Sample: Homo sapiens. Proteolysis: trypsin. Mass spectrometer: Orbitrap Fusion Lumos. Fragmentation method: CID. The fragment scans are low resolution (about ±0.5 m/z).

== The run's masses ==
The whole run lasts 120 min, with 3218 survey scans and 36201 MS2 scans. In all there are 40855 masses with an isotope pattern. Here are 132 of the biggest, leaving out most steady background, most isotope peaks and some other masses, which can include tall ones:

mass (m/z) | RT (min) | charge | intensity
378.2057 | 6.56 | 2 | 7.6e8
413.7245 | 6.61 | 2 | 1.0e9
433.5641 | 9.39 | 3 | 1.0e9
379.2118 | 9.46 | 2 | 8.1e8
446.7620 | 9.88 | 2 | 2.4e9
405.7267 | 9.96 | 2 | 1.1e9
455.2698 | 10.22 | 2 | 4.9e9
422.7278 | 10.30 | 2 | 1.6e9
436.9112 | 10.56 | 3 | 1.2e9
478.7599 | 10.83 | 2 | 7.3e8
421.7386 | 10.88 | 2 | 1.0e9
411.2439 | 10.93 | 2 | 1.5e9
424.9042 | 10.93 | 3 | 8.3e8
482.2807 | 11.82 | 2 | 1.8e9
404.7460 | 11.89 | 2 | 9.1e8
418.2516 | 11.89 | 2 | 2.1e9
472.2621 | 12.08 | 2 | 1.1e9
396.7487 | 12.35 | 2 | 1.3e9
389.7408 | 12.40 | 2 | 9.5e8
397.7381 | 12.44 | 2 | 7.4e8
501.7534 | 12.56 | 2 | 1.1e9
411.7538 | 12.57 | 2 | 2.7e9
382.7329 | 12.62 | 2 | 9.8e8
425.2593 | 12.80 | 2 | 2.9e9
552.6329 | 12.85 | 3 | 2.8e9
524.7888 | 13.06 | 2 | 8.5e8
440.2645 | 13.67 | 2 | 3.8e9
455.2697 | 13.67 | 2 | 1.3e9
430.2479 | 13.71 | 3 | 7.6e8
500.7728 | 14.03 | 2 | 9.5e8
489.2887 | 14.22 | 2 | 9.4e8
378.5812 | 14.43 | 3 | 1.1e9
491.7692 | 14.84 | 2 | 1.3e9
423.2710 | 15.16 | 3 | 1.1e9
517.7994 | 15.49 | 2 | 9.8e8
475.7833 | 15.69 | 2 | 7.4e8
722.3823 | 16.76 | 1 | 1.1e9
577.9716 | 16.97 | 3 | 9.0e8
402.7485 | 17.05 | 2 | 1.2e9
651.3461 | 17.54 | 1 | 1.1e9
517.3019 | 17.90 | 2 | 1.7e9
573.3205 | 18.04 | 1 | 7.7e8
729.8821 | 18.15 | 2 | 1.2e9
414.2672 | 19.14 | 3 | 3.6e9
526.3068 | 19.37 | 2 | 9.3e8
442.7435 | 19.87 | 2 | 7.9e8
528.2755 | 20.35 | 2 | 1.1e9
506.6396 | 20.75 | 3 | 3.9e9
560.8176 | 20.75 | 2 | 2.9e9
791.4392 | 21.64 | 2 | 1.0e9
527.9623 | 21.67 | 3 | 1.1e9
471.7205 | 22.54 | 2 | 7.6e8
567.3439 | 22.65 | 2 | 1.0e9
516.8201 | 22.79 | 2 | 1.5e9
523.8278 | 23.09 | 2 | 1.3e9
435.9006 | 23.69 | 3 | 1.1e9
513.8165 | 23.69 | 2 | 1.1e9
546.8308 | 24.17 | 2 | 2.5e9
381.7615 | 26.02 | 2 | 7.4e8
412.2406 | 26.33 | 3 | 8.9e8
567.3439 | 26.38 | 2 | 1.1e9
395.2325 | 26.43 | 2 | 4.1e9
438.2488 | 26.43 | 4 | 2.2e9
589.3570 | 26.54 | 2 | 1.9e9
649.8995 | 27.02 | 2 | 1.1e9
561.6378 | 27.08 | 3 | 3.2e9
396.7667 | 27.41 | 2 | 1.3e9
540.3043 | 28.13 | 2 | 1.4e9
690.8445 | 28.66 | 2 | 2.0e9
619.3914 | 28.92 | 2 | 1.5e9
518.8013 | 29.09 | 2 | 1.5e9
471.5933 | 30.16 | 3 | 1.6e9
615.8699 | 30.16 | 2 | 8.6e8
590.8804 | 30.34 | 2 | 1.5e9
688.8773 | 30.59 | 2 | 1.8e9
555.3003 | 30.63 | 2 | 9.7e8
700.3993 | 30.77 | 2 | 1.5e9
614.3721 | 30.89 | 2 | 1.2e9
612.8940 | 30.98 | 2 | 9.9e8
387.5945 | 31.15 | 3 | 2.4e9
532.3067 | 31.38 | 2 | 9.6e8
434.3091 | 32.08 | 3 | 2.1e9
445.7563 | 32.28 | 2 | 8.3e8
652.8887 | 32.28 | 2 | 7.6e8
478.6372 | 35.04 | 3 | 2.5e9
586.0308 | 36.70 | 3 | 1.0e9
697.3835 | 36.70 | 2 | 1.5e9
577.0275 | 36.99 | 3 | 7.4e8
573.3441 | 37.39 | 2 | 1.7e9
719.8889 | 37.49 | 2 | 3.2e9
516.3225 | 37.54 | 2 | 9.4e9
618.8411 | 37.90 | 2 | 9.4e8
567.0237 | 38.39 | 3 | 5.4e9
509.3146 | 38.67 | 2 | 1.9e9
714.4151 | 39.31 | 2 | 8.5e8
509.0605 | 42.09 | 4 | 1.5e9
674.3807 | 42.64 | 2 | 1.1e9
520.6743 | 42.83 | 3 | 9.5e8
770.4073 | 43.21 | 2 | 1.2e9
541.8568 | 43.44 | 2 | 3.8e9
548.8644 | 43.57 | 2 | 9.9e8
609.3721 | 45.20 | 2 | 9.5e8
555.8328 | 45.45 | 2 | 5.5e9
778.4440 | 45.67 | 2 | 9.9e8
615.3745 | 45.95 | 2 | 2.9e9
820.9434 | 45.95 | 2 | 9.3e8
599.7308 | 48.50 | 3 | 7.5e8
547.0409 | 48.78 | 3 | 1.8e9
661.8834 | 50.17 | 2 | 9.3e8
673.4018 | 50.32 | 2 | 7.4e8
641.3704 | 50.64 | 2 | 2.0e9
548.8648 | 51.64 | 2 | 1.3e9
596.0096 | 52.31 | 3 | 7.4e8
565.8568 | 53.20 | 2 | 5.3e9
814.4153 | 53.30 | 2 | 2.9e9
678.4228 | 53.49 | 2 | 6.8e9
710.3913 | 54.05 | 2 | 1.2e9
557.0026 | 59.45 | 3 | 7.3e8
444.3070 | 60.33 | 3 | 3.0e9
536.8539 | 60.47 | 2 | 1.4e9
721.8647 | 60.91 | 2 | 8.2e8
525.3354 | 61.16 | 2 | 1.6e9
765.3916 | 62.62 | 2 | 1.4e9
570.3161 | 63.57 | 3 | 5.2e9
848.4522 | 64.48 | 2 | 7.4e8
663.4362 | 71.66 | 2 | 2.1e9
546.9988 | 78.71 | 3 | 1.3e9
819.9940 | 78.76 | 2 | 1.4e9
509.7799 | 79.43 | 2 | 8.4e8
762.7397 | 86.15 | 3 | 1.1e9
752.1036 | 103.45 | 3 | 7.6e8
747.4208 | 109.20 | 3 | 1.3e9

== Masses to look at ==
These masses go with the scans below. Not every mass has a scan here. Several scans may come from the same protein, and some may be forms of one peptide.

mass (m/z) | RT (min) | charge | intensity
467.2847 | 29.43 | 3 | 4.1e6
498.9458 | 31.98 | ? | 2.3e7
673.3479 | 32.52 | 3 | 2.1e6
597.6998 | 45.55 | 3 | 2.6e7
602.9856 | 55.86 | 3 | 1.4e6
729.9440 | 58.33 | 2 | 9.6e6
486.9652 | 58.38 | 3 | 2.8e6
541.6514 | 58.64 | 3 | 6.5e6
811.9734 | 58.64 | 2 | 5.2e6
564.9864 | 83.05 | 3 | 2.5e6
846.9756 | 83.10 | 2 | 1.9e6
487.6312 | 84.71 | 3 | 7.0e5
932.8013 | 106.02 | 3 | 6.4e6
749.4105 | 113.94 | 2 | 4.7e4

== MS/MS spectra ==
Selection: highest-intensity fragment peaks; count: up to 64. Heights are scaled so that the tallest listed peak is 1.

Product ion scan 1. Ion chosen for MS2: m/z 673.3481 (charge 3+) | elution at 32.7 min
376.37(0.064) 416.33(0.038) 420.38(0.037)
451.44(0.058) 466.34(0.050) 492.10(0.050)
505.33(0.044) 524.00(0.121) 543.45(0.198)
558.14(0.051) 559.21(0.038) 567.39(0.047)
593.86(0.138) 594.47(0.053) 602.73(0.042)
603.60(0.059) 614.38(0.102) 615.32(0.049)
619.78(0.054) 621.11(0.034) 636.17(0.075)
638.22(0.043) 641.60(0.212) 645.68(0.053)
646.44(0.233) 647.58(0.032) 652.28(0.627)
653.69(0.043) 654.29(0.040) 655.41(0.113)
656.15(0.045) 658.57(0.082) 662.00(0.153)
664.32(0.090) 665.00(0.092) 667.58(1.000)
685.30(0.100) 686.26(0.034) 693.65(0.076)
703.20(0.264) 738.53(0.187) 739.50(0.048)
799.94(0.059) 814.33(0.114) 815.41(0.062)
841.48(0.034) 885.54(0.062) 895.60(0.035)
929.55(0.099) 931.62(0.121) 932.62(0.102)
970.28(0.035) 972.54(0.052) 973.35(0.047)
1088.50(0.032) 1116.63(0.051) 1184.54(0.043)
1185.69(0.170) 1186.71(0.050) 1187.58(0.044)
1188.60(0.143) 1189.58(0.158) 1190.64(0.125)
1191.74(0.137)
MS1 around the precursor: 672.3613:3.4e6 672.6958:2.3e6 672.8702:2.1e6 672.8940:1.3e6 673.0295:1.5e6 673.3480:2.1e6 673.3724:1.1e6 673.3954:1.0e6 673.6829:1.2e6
Best hit: [+304.2071]-AM[+15.9949]IGHTDSAEAAPGTIR
Assignment confidence: 99%
Annotation:
376.37: b1+
505.33: b2-H2O+
524.00: b7++
543.45: y5+
567.39: b8++
593.86: b9-H2O++
614.38: y6+
615.32: y6+ isotope
658.57: b10-H2O++
685.30: y7+
686.26: y7+ isotope
703.20: b11++
738.53: b12++
814.33: y8+
885.54: y9+
931.62: b6+
972.54: y10+
1188.60: y12+

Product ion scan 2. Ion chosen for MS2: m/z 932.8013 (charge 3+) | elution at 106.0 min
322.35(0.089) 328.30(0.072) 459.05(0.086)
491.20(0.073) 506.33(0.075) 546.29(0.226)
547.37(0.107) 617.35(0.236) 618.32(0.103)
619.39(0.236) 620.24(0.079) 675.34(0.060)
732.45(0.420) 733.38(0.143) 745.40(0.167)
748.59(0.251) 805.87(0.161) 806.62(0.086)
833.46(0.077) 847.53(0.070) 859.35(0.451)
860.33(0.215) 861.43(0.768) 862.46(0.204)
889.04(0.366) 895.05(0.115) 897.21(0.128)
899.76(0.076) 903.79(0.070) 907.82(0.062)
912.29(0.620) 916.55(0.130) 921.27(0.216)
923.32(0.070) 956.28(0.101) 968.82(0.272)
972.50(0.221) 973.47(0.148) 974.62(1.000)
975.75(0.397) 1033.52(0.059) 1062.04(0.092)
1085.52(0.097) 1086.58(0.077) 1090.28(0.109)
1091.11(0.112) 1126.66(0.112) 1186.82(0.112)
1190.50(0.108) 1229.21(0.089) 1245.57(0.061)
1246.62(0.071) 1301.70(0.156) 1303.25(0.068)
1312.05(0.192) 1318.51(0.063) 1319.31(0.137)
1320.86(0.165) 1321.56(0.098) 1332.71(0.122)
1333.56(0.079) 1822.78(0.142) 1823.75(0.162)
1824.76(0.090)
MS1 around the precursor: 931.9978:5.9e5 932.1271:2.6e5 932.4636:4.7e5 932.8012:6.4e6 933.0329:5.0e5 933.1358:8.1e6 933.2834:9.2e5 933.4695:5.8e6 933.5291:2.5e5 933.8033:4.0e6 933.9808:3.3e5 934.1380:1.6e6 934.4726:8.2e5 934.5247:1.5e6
Best hit: [+304.2071]-NSLIELPDDYSC[+57.0215]LLNQASHFR
Assignment confidence: 99%
Annotation:
322.35: y2+
506.33: b2+
546.29: y4+
547.37: y4+ isotope
617.35: y5+
618.32: y5+ isotope
619.39: b3+
620.24: b3+ isotope
732.45: b4+
733.38: b4+ isotope
745.40: y6+
748.59: y12++
805.87: y13++
833.46: a5+
847.53: b12-H2O++
859.35: y7+
860.33: y7+ isotope
861.43: b5+
862.46: b5+ isotope
912.29: y15++
972.50: y8+
973.47: y8+ isotope
974.62: b6+
975.75: b6+ isotope
1085.52: y9+
1086.58: y9+ isotope
1186.82: b8+
1229.21: b19-H2O++
1245.57: y10+
1301.70: b9+
1312.05: b20++
1332.71: y11+
1333.56: y11+ isotope
1822.78: y15+
1823.75: y15+ isotope

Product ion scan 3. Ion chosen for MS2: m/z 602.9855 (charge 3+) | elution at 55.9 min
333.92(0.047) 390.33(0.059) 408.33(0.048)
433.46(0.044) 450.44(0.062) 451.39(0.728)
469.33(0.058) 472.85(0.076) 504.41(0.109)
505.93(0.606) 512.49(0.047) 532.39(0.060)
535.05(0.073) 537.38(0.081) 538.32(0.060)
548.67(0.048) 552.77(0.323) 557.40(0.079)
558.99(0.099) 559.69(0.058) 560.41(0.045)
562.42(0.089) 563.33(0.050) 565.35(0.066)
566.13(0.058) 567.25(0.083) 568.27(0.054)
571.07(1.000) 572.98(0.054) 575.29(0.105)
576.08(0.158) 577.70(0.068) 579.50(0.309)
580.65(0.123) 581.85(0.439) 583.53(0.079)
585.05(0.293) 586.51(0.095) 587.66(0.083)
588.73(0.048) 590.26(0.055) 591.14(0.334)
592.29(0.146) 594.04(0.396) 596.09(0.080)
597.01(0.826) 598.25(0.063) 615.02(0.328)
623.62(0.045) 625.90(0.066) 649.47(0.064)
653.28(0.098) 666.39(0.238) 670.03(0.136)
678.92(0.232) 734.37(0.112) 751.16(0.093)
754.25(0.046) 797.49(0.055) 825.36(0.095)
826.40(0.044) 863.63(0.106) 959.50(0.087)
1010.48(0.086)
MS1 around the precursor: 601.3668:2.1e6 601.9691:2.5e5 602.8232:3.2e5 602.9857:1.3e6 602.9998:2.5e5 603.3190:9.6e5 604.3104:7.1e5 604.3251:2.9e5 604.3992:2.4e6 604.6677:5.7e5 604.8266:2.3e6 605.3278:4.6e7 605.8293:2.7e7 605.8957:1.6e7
Best hit: [+304.2071]-QAVMEM[+15.9949]MSQK[+304.2071]
Assignment confidence: 98%
Annotation:
451.39: y1+
472.85: y5++
504.41: b2+
505.93: b6++
537.38: y6++
562.42: y2-NH3+ or b7-H2O++
571.07: b7++
579.50: y2+
580.65: y2+ isotope
586.51: b3-NH3+
597.01: precursor-H2O+++
615.02: b8++
649.47: y3-NH3+
666.39: y3+
670.03: b9-H2O++
678.92: b9++ or y9-H2O++
734.37: b4+
797.49: y4+
863.63: b5+
1010.48: b6+

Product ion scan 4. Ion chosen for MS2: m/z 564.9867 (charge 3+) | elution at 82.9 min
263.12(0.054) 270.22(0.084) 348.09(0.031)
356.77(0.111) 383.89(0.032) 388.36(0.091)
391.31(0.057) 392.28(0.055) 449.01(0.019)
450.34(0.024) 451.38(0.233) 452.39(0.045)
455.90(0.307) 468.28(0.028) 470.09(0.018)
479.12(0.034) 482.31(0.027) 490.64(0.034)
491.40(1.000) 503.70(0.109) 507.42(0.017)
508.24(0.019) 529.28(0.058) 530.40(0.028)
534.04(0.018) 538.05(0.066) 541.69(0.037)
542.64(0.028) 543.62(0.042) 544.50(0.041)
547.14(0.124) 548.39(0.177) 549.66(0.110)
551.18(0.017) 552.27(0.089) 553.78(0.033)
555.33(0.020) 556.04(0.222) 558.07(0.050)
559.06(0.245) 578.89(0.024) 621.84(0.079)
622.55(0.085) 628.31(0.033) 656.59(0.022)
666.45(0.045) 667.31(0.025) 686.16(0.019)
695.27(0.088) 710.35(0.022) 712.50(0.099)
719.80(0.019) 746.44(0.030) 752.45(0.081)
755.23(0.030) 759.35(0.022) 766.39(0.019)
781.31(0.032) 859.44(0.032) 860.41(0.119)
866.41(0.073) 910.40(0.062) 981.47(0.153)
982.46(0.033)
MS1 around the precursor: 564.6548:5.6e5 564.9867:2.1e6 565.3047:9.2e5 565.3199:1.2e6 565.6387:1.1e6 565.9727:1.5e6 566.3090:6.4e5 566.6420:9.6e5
Best hit: [+304.2071]-YELAEAFNK[+304.2071]
Assignment confidence: 99%
Annotation:
356.77: y3++
391.31: b4++
451.38: y1+
452.39: y1+ isotope
455.90: b5++
468.28: b1+
491.40: b6++
548.39: y2-NH3+
556.04: b7-H2O++
559.06: precursor-H2O+++
621.84: b8++
695.27: y3-NH3+
710.35: b3+
712.50: y3+
781.31: b4+
910.40: b5+
981.47: b6+
982.46: b6+ isotope

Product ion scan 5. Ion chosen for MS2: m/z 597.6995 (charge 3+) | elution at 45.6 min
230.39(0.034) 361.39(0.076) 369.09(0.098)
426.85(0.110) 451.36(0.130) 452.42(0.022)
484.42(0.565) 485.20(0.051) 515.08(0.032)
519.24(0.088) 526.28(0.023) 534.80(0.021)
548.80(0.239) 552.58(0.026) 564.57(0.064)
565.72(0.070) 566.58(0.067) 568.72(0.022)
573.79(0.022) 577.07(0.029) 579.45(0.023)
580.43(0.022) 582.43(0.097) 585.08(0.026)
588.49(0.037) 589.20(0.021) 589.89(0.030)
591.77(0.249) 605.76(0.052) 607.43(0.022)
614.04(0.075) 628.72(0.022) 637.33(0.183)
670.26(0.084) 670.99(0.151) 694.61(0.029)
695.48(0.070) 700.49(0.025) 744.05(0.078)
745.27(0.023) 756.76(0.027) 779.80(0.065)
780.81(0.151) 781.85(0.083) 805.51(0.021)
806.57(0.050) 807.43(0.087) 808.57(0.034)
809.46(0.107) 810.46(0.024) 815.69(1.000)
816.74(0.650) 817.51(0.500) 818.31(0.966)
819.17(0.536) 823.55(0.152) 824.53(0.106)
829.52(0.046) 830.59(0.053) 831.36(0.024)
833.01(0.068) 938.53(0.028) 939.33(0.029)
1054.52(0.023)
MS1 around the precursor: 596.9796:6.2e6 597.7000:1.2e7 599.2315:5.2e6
Best hit: [+304.2071]-K[+304.2071]TEEIMK[+304.2071]
Assignment confidence: 95%
Annotation:
451.36: y1+
452.42: y1+ isotope
484.42: b3++
519.24: y6-H2O++ or y6-NH3++
548.80: b4++
582.43: y2+
591.77: precursor-H2O+++
670.99: b6++
695.48: y3+
807.43: y4-NH3+
808.57: y4-NH3+ isotope
1054.52: y6+

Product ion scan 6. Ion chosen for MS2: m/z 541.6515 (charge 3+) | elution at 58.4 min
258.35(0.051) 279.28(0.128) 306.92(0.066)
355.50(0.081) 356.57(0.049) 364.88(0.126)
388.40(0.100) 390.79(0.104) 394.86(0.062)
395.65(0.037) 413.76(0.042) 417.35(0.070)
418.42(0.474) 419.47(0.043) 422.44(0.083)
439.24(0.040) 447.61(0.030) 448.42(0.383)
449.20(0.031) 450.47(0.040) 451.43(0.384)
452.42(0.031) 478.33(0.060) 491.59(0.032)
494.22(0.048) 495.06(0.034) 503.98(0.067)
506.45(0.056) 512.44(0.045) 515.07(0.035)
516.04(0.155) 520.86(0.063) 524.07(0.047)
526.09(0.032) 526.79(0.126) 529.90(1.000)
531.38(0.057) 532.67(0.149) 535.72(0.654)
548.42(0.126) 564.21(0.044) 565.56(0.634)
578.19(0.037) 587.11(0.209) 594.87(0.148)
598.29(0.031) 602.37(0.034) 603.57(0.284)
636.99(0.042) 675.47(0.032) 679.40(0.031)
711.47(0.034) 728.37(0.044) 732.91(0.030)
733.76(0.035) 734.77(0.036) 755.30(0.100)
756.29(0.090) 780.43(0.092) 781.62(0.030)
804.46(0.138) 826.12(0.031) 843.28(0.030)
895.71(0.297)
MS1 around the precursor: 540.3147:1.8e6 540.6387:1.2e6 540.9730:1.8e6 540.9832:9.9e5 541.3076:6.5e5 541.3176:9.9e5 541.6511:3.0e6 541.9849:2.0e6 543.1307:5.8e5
Best hit: [+304.2071]-LPPPADYNK[+304.2071]
Assignment confidence: 99%
Annotation:
355.50: b4++
364.88: y3++
390.79: b5++
418.42: b1+
419.47: b1+ isotope
422.44: y4++
448.42: b6++
451.43: y1+
452.42: y1+ isotope
506.45: y6++
529.90: b7++
535.72: precursor-H2O+++
548.42: y2-NH3+
565.56: y2+
587.11: b8++
603.57: y8++
780.43: b5+
781.62: b5+ isotope
895.71: b6+

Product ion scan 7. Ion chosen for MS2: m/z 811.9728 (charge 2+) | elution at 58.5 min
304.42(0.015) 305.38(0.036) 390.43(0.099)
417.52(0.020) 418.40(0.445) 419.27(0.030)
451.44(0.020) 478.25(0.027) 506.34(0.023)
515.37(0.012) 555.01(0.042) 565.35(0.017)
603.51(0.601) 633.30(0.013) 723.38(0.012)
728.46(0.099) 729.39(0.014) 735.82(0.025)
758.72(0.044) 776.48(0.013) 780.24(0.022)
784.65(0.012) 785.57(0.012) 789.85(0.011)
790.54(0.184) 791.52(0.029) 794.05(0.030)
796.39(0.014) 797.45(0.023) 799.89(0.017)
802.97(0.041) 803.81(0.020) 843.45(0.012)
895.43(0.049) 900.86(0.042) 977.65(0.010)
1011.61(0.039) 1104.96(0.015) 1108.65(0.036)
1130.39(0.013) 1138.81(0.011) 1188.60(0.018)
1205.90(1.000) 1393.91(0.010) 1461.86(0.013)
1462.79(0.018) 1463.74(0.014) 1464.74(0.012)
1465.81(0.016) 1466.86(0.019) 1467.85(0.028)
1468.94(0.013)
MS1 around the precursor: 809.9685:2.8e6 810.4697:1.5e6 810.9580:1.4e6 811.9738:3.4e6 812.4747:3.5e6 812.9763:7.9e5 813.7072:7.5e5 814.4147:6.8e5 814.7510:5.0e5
Same neutral mass as scan 6, in a different charge state and at about the same time. Recurring here: that scan's b1+, b6+, y6++ and y8++.
Best hit: [+304.2071]-LPPPADYNK[+304.2071]
Assignment confidence: 99%
Annotation:
390.43: a1+
418.40: b1+
419.27: b1+ isotope
506.34: y6++
555.01: y7++
603.51: y8++
728.46: y3+
729.39: y3+ isotope
802.97: precursor-H2O++
895.43: b6+
1011.61: y6+
1108.65: y7+
1205.90: y8+

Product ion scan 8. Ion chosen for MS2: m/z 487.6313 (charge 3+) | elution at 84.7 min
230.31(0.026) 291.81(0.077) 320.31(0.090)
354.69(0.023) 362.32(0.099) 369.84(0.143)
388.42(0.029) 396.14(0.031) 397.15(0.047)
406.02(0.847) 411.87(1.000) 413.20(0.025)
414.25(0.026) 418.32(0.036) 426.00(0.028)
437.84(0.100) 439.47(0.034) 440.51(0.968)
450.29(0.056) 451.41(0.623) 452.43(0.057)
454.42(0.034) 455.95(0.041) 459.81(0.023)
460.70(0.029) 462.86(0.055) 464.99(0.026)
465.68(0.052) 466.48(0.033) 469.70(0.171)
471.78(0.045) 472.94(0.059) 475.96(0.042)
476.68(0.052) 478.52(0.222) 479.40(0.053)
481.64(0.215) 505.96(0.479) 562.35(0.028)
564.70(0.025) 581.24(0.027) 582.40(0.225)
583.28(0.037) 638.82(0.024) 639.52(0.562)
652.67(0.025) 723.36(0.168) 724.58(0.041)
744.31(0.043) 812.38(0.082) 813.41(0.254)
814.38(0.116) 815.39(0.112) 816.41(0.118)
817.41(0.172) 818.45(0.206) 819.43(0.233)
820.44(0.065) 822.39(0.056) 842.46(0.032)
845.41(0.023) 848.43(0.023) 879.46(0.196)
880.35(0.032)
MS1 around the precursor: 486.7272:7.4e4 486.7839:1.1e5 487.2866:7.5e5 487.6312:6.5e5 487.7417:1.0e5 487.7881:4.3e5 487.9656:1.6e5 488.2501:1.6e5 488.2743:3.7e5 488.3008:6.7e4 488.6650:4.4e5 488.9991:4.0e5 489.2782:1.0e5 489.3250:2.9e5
Best hit: [+304.2071]-GFTLVGMK[+304.2071]
Assignment confidence: 99%
Annotation:
320.31: y3++
362.32: b1+ or b4++
369.84: y4++
411.87: b5++
440.51: b6++
451.41: y1+
452.43: y1+ isotope
505.96: b7++
582.40: y2+
583.28: y2+ isotope
639.52: y3+
723.36: b4+
879.46: b6+
880.35: b6+ isotope

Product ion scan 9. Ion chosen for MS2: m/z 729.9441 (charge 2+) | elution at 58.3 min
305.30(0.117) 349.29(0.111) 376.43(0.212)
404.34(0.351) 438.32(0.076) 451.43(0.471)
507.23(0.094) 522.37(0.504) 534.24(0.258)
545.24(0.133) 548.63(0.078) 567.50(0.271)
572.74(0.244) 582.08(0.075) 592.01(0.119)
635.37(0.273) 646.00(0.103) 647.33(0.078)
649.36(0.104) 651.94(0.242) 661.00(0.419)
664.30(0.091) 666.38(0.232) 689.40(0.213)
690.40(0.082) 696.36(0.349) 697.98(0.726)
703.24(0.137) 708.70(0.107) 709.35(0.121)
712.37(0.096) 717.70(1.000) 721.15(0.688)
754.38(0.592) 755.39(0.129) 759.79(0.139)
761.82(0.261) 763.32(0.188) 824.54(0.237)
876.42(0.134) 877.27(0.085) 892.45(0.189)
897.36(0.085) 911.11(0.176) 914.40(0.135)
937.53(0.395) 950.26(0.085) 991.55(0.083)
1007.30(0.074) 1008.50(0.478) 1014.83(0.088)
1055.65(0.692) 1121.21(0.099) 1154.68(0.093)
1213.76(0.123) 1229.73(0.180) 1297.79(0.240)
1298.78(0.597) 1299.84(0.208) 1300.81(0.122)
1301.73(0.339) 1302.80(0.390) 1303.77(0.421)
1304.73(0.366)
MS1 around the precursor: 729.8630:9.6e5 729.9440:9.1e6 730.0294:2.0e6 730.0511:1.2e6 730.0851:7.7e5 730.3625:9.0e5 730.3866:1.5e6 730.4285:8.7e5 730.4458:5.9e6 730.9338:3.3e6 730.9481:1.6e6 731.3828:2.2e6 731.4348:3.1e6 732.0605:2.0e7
Best hit: [+304.2071]-VYEQLAK[+304.2071]
Assignment confidence: 99%
Annotation:
376.43: a1+
404.34: b1+
451.43: y1+
522.37: y2+
567.50: b2+
635.37: y3+
696.36: b3+
721.15: precursor-H2O++
763.32: y4+
824.54: b4+
892.45: y5+
937.53: b5+
991.55: b6-NH3+
1008.50: b6+
1055.65: y6+

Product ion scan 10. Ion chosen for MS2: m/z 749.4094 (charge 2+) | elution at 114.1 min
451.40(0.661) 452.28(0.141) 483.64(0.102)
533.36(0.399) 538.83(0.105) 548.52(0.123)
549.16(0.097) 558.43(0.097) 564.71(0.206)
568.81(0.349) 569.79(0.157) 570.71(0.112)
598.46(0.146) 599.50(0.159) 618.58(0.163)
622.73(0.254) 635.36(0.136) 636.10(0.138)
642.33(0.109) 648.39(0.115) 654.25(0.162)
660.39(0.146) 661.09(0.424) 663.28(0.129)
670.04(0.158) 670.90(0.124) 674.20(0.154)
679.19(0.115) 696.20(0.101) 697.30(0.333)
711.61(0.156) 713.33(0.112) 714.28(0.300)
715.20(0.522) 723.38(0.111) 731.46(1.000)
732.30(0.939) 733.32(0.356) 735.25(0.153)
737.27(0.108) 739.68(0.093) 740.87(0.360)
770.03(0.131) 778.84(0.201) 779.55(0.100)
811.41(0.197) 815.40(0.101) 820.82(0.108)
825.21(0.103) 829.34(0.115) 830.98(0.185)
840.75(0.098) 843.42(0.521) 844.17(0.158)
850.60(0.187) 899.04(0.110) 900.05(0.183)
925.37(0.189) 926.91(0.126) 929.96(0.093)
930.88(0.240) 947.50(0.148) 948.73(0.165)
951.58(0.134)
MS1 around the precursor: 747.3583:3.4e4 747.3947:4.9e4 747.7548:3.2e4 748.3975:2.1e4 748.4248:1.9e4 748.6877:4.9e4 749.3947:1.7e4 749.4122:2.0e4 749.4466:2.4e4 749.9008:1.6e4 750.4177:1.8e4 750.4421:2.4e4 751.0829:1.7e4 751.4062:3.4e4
Best hit: not identified

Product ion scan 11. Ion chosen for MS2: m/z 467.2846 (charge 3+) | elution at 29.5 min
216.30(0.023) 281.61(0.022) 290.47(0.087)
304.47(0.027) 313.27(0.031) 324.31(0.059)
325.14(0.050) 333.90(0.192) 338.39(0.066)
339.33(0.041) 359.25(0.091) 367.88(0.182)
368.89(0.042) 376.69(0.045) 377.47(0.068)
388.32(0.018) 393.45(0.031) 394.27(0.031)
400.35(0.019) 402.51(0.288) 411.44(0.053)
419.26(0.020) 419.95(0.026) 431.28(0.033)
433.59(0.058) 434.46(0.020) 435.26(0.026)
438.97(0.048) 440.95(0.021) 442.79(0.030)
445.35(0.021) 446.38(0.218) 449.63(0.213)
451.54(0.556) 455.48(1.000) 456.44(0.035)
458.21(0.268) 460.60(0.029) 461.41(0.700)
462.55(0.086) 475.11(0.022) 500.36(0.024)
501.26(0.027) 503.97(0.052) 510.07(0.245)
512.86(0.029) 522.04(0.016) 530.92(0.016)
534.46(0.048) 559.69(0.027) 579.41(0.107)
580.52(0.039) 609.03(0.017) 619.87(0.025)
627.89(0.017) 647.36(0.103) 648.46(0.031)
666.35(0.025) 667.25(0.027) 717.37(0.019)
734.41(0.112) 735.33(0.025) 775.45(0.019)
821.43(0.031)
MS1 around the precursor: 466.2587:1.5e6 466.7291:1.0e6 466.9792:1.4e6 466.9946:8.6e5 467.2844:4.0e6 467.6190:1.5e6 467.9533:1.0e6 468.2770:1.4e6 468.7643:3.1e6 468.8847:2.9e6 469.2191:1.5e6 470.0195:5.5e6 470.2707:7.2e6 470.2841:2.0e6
Best hit: [+304.2071]-TQLSSQK[+304.2071]
Assignment confidence: 99%
Annotation:
290.47: y2++
333.90: y3++
367.88: b4++
377.47: y4++
402.51: b5-H2O++
451.54: y1+
461.41: precursor-H2O+++
534.46: b2+
579.41: y2+
580.52: y2+ isotope
647.36: b3+
666.35: y3+
734.41: b4+
735.33: b4+ isotope
821.43: b5+

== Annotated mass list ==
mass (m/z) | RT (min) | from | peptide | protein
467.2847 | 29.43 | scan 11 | [+304.2071]-TQLSSQK[+304.2071] | ATP6V1H
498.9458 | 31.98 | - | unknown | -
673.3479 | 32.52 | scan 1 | [+304.2071]-AM[+15.9949]IGHTDSAEAAPGTIR | NME4
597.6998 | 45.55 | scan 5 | [+304.2071]-K[+304.2071]TEEIMK[+304.2071] | NUDT19
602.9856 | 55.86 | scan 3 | [+304.2071]-QAVMEM[+15.9949]MSQK[+304.2071] | PFDN5
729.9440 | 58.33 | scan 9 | [+304.2071]-VYEQLAK[+304.2071] | UXT
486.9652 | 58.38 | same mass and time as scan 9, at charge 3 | [+304.2071]-VYEQLAK[+304.2071] | UXT
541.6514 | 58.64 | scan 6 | [+304.2071]-LPPPADYNK[+304.2071] | FXR2
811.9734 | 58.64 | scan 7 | [+304.2071]-LPPPADYNK[+304.2071] | FXR2
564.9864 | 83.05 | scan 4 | [+304.2071]-YELAEAFNK[+304.2071] | UBR1
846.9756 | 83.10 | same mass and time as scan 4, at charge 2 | [+304.2071]-YELAEAFNK[+304.2071] | UBR1
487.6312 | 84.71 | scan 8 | [+304.2071]-GFTLVGMK[+304.2071] | NME4
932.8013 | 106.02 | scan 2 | [+304.2071]-NSLIELPDDYSC[+57.0215]LLNQASHFR | UBR1
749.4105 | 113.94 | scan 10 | unknown | -

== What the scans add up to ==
- Scans 1 and 8: 2 peptides of Nucleoside diphosphate kinase, mitochondrial (NME4, O00746). These scans cover residues 65-72 and 122-138 of its 187 residues.
- Scans 2 and 4: 2 peptides of E3 ubiquitin-protein ligase UBR1 (UBR1, Q8IWV7). These scans cover residues 715-723 and 1592-1612 of its 1749 residues.